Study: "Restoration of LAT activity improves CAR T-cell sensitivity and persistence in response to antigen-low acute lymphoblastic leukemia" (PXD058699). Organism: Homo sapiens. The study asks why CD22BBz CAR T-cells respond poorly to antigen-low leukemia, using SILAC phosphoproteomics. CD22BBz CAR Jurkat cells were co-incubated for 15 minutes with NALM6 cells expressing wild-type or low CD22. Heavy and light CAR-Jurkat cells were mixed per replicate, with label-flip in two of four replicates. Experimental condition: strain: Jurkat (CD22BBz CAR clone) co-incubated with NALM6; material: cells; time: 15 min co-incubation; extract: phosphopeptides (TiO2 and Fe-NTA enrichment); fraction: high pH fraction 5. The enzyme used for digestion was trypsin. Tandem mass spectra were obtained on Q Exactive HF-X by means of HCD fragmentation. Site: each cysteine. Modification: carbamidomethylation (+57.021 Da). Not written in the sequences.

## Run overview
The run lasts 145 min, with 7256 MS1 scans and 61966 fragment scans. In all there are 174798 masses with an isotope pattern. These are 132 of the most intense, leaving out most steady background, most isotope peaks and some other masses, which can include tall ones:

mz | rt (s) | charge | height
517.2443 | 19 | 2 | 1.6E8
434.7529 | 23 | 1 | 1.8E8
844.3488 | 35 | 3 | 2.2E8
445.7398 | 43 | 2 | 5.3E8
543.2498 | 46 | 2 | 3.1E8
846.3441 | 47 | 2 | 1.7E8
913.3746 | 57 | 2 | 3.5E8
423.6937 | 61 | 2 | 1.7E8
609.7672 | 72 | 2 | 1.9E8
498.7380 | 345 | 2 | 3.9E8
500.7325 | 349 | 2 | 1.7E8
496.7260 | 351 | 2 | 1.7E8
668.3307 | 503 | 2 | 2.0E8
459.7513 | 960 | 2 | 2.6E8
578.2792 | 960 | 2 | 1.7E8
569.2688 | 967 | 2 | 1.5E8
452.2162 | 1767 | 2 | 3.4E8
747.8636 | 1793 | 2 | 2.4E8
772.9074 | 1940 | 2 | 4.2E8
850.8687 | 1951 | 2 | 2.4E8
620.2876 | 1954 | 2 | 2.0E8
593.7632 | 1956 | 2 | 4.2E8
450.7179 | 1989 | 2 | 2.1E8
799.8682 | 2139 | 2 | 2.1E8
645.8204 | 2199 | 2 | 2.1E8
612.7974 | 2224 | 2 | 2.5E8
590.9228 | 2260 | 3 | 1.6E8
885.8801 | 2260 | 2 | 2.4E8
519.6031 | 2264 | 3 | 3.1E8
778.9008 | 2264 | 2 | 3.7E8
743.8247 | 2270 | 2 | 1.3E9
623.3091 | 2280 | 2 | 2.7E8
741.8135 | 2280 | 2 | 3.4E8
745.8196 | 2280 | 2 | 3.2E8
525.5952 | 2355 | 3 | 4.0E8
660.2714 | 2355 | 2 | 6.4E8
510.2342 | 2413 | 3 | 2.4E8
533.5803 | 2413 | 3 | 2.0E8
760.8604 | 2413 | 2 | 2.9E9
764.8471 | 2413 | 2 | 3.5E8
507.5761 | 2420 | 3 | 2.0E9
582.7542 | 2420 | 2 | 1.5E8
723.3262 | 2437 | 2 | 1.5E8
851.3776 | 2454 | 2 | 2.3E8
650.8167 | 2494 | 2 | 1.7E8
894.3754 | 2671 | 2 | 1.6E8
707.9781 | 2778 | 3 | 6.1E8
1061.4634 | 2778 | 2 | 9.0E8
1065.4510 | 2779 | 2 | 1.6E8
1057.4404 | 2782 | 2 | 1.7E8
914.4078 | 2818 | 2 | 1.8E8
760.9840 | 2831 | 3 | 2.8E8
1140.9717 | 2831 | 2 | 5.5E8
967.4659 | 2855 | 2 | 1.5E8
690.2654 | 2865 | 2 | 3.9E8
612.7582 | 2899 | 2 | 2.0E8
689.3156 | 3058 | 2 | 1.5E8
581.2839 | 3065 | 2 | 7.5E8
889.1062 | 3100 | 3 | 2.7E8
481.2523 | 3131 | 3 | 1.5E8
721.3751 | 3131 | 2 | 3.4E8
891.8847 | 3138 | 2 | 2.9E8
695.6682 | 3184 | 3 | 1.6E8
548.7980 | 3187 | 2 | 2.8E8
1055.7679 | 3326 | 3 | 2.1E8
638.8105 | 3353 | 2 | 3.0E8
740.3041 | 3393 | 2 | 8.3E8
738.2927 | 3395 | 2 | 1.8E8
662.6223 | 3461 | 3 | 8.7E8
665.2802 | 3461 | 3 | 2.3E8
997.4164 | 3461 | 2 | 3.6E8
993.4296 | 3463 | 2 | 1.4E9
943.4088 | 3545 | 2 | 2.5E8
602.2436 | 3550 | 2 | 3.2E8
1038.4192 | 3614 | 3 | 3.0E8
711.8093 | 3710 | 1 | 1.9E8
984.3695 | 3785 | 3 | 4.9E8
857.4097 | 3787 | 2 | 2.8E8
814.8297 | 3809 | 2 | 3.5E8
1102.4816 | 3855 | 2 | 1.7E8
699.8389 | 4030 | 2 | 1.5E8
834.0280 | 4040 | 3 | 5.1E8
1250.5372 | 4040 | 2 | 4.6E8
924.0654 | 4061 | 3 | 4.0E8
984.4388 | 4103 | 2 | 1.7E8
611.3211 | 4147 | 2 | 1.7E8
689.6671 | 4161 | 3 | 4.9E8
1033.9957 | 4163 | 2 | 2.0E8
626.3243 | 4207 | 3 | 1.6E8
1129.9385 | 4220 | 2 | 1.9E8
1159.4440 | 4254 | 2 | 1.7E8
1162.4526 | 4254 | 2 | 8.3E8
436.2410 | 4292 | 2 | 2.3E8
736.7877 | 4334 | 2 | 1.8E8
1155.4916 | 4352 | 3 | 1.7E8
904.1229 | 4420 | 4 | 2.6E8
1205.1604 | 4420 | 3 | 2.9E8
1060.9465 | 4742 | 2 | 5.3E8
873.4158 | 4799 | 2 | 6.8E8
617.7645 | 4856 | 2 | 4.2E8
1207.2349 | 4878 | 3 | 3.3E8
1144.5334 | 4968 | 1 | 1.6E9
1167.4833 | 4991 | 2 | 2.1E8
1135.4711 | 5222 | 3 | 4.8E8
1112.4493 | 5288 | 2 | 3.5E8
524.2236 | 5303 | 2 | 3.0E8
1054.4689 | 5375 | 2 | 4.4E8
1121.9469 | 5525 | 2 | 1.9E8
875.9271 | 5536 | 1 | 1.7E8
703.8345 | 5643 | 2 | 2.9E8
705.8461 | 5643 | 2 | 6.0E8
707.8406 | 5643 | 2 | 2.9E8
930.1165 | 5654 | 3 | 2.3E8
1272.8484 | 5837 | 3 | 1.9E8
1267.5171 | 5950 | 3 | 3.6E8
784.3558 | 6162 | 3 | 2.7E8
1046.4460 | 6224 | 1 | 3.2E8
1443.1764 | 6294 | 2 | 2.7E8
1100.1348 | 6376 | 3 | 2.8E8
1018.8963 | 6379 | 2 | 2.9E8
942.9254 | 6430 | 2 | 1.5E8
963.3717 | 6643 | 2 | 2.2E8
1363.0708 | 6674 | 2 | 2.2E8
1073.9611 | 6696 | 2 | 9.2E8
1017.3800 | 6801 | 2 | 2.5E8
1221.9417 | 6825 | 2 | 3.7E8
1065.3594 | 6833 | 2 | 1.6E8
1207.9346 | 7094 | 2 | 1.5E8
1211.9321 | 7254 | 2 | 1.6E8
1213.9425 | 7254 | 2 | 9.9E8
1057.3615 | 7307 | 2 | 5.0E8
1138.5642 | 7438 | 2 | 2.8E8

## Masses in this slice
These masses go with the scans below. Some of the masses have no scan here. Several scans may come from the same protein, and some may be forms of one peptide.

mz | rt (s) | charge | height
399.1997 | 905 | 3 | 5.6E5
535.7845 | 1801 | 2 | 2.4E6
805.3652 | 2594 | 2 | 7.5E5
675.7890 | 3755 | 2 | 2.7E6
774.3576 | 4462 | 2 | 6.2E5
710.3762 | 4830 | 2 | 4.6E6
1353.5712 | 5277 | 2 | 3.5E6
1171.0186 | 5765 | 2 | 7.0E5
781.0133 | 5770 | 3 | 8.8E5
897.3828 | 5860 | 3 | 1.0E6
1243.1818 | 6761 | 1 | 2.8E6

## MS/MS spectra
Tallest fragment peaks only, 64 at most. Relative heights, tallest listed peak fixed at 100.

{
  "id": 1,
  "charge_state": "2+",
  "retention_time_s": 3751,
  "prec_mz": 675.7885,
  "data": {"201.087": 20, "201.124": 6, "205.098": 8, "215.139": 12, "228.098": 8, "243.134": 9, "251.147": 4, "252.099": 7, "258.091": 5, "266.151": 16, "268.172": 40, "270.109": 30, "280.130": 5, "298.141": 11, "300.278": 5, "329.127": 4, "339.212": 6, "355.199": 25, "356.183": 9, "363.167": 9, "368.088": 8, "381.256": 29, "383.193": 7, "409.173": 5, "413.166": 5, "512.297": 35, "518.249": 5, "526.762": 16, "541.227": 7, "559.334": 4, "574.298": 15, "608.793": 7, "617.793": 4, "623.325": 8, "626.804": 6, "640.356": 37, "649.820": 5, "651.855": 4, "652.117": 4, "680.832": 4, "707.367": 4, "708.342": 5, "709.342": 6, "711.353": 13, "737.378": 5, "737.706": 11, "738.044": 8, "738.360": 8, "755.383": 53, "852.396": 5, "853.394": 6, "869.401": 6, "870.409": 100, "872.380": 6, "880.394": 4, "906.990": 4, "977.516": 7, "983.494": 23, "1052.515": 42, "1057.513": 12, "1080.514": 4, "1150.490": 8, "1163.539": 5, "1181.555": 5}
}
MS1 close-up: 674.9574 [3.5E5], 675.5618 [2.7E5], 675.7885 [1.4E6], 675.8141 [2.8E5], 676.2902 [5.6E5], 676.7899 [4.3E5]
Proposed peptide: AES[Phospho]LDDQMLSR[Label:13C(6)]
Certainty: confident, 99%
Also possible: -
Protein: FYVE, RhoGEF and PH domain-containing protein 6 (FGD6, Q6ZV73)
Labelled peaks: 268.17 -> y2; 381.26 -> y3; 512.30 -> y4; 640.36 -> y5; 755.38 -> y6; 870.41 -> y7; 983.49 -> y8; 1150.49 -> y9; 201.09 -> b2; 368.09 -> b3; 251.15 -> y2-NH3; 623.33 -> y5-NH3; 737.38 -> y6-H2O; 738.36 -> y6-NH3; 852.40 -> y7-H2O; 1052.52 -> y9-H3PO4; 526.76 -> y9-H3PO4^2; 1181.56 -> y10-H3PO4; 270.11 -> b3-H3PO4; 383.19 -> b4-H3PO4; 626.80 -> p-H3PO4^2; 201.12 -> internal LS

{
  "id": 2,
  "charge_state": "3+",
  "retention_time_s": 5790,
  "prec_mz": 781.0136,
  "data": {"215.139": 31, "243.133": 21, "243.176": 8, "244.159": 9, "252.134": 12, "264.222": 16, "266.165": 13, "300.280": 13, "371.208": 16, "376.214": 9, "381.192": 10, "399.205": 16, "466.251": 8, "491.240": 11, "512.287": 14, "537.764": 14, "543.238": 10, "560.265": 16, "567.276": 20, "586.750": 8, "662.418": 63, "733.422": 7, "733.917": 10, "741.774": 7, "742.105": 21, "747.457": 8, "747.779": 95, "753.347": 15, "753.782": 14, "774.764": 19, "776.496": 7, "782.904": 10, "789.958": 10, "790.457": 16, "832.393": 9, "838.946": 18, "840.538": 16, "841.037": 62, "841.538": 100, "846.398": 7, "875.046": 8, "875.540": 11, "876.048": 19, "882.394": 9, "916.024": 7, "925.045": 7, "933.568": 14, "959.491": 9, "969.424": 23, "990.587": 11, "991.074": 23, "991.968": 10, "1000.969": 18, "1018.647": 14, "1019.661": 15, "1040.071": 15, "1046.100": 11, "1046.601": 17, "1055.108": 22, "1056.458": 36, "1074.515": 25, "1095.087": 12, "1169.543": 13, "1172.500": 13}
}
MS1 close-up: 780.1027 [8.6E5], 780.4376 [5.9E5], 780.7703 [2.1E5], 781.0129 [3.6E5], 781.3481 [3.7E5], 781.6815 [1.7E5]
Proposed peptide: LEEDR[Label:13C(6)]QS[Phospho]LDLSSEWWDDK[Label:2H(4)]
Certainty: confident, 99%
Also possible: -
Protein: Breast cancer metastasis-suppressor 1 (BRMS1, Q9HCU9)
Labelled peaks: 266.17 -> y2; 381.19 -> y3; 567.28 -> y4; 753.35 -> y5; 882.39 -> y6; 969.42 -> y7; 1056.46 -> y8; 1169.54 -> y9; 243.13 -> b2; 1172.50 -> b9; 586.75 -> b9^2; 1000.97 -> y16-H3PO4^2; 846.40 -> b7-H3PO4; 959.49 -> b8-H3PO4; 1074.52 -> b9-H3PO4; 537.76 -> b9-H3PO4^2; 215.14 -> a2

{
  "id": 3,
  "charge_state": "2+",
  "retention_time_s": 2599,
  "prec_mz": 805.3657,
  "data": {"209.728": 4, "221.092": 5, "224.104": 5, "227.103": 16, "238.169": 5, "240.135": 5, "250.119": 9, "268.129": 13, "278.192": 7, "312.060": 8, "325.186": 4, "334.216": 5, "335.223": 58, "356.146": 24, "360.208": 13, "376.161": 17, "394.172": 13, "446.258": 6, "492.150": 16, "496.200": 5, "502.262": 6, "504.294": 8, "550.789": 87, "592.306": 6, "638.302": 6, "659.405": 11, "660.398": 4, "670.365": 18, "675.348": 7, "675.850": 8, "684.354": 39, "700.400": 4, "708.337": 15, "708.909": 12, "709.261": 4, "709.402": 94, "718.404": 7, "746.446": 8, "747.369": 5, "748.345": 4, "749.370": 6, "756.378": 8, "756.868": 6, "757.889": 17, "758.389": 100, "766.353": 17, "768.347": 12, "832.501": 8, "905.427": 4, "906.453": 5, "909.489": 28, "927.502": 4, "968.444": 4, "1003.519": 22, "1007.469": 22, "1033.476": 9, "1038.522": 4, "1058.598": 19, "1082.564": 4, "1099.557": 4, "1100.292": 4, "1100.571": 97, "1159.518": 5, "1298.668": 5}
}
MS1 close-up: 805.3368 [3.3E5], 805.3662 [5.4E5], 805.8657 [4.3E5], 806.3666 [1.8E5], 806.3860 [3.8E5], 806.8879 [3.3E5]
Proposed peptide: GSS[Phospho]PTPPCSPVQPSK[Label:2H(4)]
Certainty: fairly confident, 95%
Also possible: -
Protein: Double-stranded RNA-binding protein Staufen homolog 2 (STAU2, Q9NUL3)
Labelled peaks: 238.17 -> y2; 335.22 -> y3; 659.41 -> y6; 1003.52 -> y9; 502.26 -> y9^2; 1100.57 -> y10; 550.79 -> y10^2; 1298.67 -> y12; 312.06 -> b3; 446.26 -> y4-NH3; 1082.56 -> y10-H2O; 592.31 -> y11-H2O^2; 684.35 -> y13-H3PO4^2; 768.35 -> y14-NH3^2; 492.15 -> b5-H2O; 756.38 -> p-H3PO4^2; 325.19 -> internal PVQ

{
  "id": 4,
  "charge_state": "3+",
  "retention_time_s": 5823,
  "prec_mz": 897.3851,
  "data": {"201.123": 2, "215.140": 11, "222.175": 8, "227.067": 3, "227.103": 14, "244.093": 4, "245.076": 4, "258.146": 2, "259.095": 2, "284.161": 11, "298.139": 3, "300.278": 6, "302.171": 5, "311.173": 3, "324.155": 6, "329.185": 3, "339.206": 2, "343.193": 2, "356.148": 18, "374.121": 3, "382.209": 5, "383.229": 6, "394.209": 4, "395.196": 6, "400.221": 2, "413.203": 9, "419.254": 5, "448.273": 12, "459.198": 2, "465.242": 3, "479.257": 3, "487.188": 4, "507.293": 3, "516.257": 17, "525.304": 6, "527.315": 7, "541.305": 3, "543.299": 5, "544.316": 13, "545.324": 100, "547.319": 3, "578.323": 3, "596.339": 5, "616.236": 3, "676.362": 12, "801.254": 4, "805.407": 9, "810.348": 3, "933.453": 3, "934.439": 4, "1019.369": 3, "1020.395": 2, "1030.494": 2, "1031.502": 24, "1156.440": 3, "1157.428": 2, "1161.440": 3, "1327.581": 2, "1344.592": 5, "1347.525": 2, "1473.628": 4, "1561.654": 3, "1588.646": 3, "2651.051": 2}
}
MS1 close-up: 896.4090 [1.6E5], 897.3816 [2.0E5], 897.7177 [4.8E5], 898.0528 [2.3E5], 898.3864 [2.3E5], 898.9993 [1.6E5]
Proposed peptide: TLSVAAAFNEDEDS[Phospho]EPEEMPPEAK[Label:2H(4)]
Certainty: confident, 98%
Also possible: -
Protein: PEST proteolytic signal-containing nuclear protein (PCNP, Q8WW12)
Labelled peaks: 222.18 -> y2; 448.27 -> y4; 545.32 -> y5; 676.36 -> y6; 805.41 -> y7; 1031.50 -> y9; 516.26 -> y9^2; 215.14 -> b2; 302.17 -> b3; 527.32 -> y5-H2O; 1344.59 -> y12-H3PO4; 1473.63 -> y13-H3PO4; 284.16 -> b3-H2O; 383.23 -> b4-H2O; 525.30 -> b6-H2O; 596.34 -> b7-H2O; 1561.65 -> b15-H3PO4; 201.12 -> internal LS; 227.07 -> internal ED-H2O; 227.10 -> internal EP; 244.09 -> internal NE; 245.08 -> internal ED; 258.15 -> internal SVA; 259.10 -> internal EE; 298.14 -> internal PEA; 324.16 -> internal PPE; 329.19 -> internal SVAA; 356.15 -> internal EPE; 374.12 -> internal EDE; 395.20 -> internal PPEA; 487.19 -> internal PEEM

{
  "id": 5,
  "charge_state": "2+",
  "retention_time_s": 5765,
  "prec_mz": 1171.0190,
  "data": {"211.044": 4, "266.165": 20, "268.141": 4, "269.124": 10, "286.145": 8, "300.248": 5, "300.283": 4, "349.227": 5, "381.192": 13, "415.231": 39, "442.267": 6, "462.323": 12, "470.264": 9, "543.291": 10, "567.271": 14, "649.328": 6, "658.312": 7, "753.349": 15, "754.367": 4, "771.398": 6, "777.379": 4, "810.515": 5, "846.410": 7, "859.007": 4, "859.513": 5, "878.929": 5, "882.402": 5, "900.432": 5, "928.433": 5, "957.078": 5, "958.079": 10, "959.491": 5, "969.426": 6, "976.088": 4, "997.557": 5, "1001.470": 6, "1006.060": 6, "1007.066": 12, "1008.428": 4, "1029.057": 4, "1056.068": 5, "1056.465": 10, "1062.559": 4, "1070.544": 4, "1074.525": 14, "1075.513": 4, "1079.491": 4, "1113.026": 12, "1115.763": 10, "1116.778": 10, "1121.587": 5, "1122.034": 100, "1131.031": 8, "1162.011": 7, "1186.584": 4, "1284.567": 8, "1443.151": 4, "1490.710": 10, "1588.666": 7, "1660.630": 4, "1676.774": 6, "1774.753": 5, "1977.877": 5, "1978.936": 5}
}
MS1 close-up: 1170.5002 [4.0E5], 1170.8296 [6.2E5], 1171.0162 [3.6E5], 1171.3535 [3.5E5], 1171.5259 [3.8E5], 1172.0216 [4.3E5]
Same neutral mass as scan 2, in a different charge state and at about the same time. Recurring here: scan 2's y2, y3, y4, y5, y6, y7 and y8.
Proposed peptide: LEEDR[Label:13C(6)]QS[Phospho]LDLSSEWWDDK[Label:2H(4)]
Certainty: confident, 99%
Also possible: -
Protein: Breast cancer metastasis-suppressor 1 (BRMS1, Q9HCU9)
Labelled peaks: 266.17 -> y2; 381.19 -> y3; 567.27 -> y4; 753.35 -> y5; 882.40 -> y6; 969.43 -> y7; 1056.47 -> y8; 1284.57 -> y10; 649.33 -> b5; 777.38 -> b6; 1588.67 -> b13; 1774.75 -> b14; 878.93 -> y14-H3PO4^2; 846.41 -> b7-H3PO4; 959.49 -> b8-H3PO4; 1074.53 -> b9-H3PO4; 1490.71 -> b13-H3PO4; 1676.77 -> b14-H3PO4; 1977.88 -> b16-H3PO4; 1122.03 -> p-H3PO4^2; 1162.01 -> p-H2O^2

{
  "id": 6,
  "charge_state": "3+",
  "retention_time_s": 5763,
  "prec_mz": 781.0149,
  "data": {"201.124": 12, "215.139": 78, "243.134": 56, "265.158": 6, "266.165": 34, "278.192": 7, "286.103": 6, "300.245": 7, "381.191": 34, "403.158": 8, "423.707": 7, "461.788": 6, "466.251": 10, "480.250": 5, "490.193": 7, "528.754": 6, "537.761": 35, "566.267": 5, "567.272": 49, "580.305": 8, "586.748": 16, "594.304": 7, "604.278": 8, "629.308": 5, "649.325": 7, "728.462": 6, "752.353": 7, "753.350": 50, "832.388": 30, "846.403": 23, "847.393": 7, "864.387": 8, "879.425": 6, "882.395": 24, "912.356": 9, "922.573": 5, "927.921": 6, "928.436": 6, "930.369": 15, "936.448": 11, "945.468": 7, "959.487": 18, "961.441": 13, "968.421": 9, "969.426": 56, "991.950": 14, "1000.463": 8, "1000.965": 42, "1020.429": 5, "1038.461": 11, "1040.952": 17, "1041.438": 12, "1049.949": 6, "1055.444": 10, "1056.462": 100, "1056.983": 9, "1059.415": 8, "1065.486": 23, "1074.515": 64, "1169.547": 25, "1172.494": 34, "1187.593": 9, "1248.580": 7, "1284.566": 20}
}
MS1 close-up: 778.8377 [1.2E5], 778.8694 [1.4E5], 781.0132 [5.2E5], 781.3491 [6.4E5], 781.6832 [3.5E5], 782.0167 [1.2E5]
The same neutral mass as scan 5, in a different charge state and at about the same time. Recurring here: that scan's y2, y3, y4, y5, y6, y7, y8 and y10.
Proposed peptide: LEEDR[Label:13C(6)]QS[Phospho]LDLSSEWWDDK[Label:2H(4)]
Certainty: confident, 99%
Also possible: -
Protein: Breast cancer metastasis-suppressor 1 (BRMS1, Q9HCU9)
Labelled peaks: 266.17 -> y2; 381.19 -> y3; 567.27 -> y4; 753.35 -> y5; 882.40 -> y6; 969.43 -> y7; 1056.46 -> y8; 1169.55 -> y9; 1284.57 -> y10; 927.92 -> y14^2; 1049.95 -> y16^2; 243.13 -> b2; 649.33 -> b5; 1172.49 -> b9; 586.75 -> b9^2; 864.39 -> y6-H2O; 936.45 -> y15-H3PO4^2; 1000.97 -> y16-H3PO4^2; 1040.95 -> y16-H2O^2; 1041.44 -> y16-NH3^2; 1065.49 -> y17-H3PO4^2; 846.40 -> b7-H3PO4; 423.71 -> b7-H3PO4^2; 959.49 -> b8-H3PO4; 480.25 -> b8-H3PO4^2; 1074.52 -> b9-H3PO4; 537.76 -> b9-H3PO4^2; 1187.59 -> b10-H3PO4; 594.30 -> b10-H3PO4^2; 215.14 -> a2; 201.12 -> internal LS; 490.19 -> internal SSEW

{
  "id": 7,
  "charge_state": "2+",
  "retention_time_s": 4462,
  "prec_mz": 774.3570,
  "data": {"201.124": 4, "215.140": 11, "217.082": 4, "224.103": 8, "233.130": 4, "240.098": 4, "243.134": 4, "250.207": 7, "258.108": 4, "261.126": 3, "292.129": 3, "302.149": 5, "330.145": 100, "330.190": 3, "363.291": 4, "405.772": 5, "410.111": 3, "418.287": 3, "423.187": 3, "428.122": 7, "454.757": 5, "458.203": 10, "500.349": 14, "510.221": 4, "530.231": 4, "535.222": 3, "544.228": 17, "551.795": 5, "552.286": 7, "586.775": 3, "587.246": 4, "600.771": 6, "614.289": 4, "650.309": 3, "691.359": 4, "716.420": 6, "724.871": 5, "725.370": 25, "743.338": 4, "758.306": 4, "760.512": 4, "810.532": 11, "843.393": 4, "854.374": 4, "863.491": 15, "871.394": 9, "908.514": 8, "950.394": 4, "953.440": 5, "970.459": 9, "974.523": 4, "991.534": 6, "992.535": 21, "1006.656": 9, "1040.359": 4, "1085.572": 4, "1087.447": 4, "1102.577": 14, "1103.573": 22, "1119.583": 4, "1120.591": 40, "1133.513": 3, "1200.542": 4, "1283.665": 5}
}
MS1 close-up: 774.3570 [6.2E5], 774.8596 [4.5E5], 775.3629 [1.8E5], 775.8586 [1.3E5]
Proposed peptide: S[Phospho]PYQEFTDHLVK[Label:2H(4)]
Certainty: confident, 99%
Also possible: -
Protein: Small ribosomal subunit protein uS5 (RPS2, P15880)
Labelled peaks: 250.21 -> y2; 363.29 -> y3; 500.35 -> y4; 716.42 -> y6; 863.49 -> y7; 992.54 -> y8; 1120.59 -> y9; 1283.67 -> y10; 428.12 -> b3; 974.52 -> y8-H2O; 1102.58 -> y9-H2O; 1103.57 -> y9-NH3; 551.80 -> y9-H2O^2; 552.29 -> y9-NH3^2; 330.15 -> b3-H3PO4; 410.11 -> b3-H2O; 458.20 -> b4-H3PO4; 587.25 -> b5-H3PO4; 950.39 -> b8-H3PO4; 1087.45 -> b9-H3PO4; 544.23 -> b9-H3PO4^2; 1200.54 -> b10-H3PO4; 600.77 -> b10-H3PO4^2; 650.31 -> b11-H3PO4^2; 725.37 -> p-H3PO4^2; 217.08 -> internal TD; 233.13 -> internal PY-CO; 240.10 -> internal QE-H2O; 258.11 -> internal QE; 261.13 -> internal PY; 292.13 -> internal YQ

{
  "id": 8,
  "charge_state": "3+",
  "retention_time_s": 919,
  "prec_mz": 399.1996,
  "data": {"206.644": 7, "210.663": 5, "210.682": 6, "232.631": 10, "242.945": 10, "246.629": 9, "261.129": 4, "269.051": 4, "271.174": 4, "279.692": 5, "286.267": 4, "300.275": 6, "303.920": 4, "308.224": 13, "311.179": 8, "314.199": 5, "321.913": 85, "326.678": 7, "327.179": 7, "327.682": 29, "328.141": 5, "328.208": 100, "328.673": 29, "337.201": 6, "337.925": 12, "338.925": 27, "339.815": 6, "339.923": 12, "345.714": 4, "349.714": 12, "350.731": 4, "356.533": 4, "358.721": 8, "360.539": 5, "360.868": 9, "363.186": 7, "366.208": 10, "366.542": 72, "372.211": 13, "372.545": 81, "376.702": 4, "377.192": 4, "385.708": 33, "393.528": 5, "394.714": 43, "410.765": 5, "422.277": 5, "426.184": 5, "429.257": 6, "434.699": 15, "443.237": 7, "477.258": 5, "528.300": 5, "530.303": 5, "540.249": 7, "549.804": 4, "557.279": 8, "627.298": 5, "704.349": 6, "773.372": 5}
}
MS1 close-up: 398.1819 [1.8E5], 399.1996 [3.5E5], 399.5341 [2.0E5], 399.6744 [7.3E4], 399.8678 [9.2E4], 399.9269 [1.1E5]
Proposed peptide: R[Label:13C(6)]R[Label:13C(6)]S[Phospho]FNDFR[Label:13C(6)]
Certainty: confident, 99%
Also possible: -
Protein: Phosphatidylinositol 4-kinase alpha (PI4KA, P42356)
Labelled peaks: 328.21 -> y2; 443.24 -> y3; 557.28 -> y4; 704.35 -> y5; 246.63 -> b3^2; 434.70 -> b6^2; 311.18 -> y2-NH3; 540.25 -> y4-NH3; 773.37 -> y6-H3PO4; 308.22 -> b2-NH3; 271.17 -> b4-H3PO4^2; 385.71 -> b6-H3PO4^2; 426.18 -> b6-NH3^2; 366.54 -> p-H3PO4^3; 393.53 -> p-NH3^3

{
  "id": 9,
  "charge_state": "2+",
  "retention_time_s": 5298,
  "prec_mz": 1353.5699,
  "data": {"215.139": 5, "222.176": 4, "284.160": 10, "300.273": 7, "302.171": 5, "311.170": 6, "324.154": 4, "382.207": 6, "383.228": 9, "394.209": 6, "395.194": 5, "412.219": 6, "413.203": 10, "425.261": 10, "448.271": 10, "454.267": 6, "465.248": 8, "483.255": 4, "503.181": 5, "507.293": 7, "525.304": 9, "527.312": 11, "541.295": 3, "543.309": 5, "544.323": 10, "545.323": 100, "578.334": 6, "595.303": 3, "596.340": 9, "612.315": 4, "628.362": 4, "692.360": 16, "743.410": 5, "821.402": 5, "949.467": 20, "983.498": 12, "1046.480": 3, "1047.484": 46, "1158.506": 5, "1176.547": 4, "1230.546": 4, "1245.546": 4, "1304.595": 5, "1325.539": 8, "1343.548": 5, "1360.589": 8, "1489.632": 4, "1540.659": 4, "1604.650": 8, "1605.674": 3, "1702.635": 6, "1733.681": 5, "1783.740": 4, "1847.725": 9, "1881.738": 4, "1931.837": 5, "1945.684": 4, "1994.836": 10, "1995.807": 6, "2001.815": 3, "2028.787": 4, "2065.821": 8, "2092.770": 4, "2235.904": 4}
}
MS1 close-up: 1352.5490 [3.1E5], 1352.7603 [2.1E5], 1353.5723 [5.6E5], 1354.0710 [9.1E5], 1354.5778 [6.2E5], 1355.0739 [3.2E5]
Compared with scan 4, this peptide measures about 15.99 Da heavier. The peaks in common include that scan's b2, b3, y2, y4 and y5. Shifted by that mass: scan 4's y6 to 692.36, y7 to 821.40, y9 to 1047.48.
Proposed peptide: TLSVAAAFNEDEDS[Phospho]EPEEM[Oxidation]PPEAK[Label:2H(4)]
Certainty: confident, 99%
Also possible: -
Protein: PEST proteolytic signal-containing nuclear protein (PCNP, Q8WW12)
Labelled peaks: 222.18 -> y2; 448.27 -> y4; 545.32 -> y5; 692.36 -> y6; 821.40 -> y7; 1047.48 -> y9; 1176.55 -> y10; 1343.55 -> y11; 1702.64 -> y14; 1945.68 -> y16; 2092.77 -> y17; 215.14 -> b2; 302.17 -> b3; 543.31 -> b6; 527.31 -> y5-H2O; 628.36 -> y6-CH4SO; 983.50 -> y9-CH4SO; 1158.51 -> y10-H2O; 1245.55 -> y11-H3PO4; 1325.54 -> y11-H2O; 1360.59 -> y12-H3PO4; 1489.63 -> y13-H3PO4; 1604.65 -> y14-H3PO4; 1733.68 -> y15-H3PO4; 1847.73 -> y16-H3PO4; 1994.84 -> y17-H3PO4; 2028.79 -> y17-CH4SO; 2065.82 -> y18-H3PO4; 284.16 -> b3-H2O; 383.23 -> b4-H2O; 454.27 -> b5-H2O; 525.30 -> b6-H2O; 596.34 -> b7-H2O; 743.41 -> b8-H2O; 1230.55 -> b12-H2O; 1304.60 -> p-H3PO4^2; 324.15 -> internal PPE; 395.19 -> internal PPEA; 503.18 -> internal PEEM[Oxidation]

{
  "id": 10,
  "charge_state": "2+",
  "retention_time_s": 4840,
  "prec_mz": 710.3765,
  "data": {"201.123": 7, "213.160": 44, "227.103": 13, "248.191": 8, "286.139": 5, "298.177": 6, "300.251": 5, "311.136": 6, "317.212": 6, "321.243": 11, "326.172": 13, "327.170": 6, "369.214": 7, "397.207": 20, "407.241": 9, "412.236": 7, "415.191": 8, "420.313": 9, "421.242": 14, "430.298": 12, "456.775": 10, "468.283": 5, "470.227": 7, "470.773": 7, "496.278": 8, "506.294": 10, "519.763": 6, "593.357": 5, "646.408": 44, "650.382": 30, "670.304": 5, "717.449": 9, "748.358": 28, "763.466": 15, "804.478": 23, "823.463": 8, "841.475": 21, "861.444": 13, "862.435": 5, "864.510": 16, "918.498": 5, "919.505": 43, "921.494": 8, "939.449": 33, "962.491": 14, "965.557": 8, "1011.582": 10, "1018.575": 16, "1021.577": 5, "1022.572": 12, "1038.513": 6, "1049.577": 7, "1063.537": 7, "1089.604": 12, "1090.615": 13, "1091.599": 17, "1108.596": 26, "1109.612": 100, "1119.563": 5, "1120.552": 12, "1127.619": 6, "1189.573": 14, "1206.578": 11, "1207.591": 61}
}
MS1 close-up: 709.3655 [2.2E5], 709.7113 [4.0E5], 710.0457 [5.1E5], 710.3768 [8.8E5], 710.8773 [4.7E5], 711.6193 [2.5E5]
Proposed peptide: VISGTTLGYLS[Phospho]PK[Label:2H(4)]
Certainty: confident, 99%
Also possible: -
Protein: Double-stranded RNA-binding protein Staufen homolog 2 (STAU2, Q9NUL3)
Labelled peaks: 248.19 -> y2; 415.19 -> y3; 748.36 -> y6; 861.44 -> y7; 962.49 -> y8; 1063.54 -> y9; 1120.55 -> y10; 1207.59 -> y11; 213.16 -> b2; 317.21 -> y3-H3PO4; 430.30 -> y4-H3PO4; 593.36 -> y5-H3PO4; 650.38 -> y6-H3PO4; 763.47 -> y7-H3PO4; 864.51 -> y8-H3PO4; 965.56 -> y9-H3PO4; 1109.61 -> y11-H3PO4; 1189.57 -> y11-H2O; 201.12 -> internal IS

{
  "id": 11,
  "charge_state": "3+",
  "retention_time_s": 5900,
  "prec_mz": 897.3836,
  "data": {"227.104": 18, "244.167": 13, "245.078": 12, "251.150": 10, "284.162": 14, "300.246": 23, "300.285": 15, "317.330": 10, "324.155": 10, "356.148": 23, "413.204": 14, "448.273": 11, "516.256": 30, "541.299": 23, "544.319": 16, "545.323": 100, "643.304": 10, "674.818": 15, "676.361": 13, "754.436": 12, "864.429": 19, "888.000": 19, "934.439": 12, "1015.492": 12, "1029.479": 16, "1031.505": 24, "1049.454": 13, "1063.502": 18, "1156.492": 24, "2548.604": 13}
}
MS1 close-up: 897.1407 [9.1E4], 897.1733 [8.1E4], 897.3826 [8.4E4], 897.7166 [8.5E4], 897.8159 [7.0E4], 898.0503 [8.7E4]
Proposed peptide: TLS[Phospho]VAAAFNEDEDSEPEEMPPEAK[Label:2H(4)]
Certainty: tentative, 45%
Also possible: TLSVAAAFNEDEDS[Phospho]EPEEMPPEAK[Label:2H(4)] (doubtful, 20%); T[Phospho]LSVAAAFNEDEDSEPEEMPPEAK[Label:2H(4)] (doubtful, 20%)
The fragments leave the site open.
Protein: PEST proteolytic signal-containing nuclear protein (PCNP, Q8WW12)
Labelled peaks (best match): 448.27 -> y4; 545.32 -> y5; 676.36 -> y6; 934.44 -> y8; 1031.51 -> y9; 516.26 -> y9^2; 284.16 -> b3-H3PO4; 324.16 -> internal PPE; 356.15 -> internal EPE

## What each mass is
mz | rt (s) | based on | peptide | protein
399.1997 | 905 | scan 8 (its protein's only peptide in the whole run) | R[Label:13C(6)]R[Label:13C(6)]S[Phospho]FNDFR[Label:13C(6)] | PI4KA (rests on one peptide)
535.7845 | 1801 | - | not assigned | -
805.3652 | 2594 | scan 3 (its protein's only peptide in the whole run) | GSS[Phospho]PTPPCSPVQPSK[Label:2H(4)] | STAU2 (rests on one peptide)
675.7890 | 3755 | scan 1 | AES[Phospho]LDDQMLSR[Label:13C(6)] | FGD6
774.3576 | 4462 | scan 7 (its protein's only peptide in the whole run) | S[Phospho]PYQEFTDHLVK[Label:2H(4)] | RPS2 (rests on one peptide)
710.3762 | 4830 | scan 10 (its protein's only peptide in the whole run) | VISGTTLGYLS[Phospho]PK[Label:2H(4)] | STAU2 (rests on one peptide)
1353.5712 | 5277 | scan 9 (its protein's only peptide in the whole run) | TLSVAAAFNEDEDS[Phospho]EPEEM[Oxidation]PPEAK[Label:2H(4)] | PCNP (rests on one peptide)
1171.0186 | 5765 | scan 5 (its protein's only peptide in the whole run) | LEEDR[Label:13C(6)]QS[Phospho]LDLSSEWWDDK[Label:2H(4)] | BRMS1 (rests on one peptide)
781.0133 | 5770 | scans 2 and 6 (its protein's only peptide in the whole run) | LEEDR[Label:13C(6)]QS[Phospho]LDLSSEWWDDK[Label:2H(4)] | BRMS1 (rests on one peptide)
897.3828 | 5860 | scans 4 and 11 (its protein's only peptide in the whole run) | TLSVAAAFNEDEDS[Phospho]EPEEMPPEAK[Label:2H(4)] | PCNP (rests on one peptide)
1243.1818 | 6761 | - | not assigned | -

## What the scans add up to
- Scans 3 and 10: 2 peptides of Double-stranded RNA-binding protein Staufen homolog 2 (STAU2, Q9NUL3). These scans cover residues 430-442 and 484-498 of its 570 residues.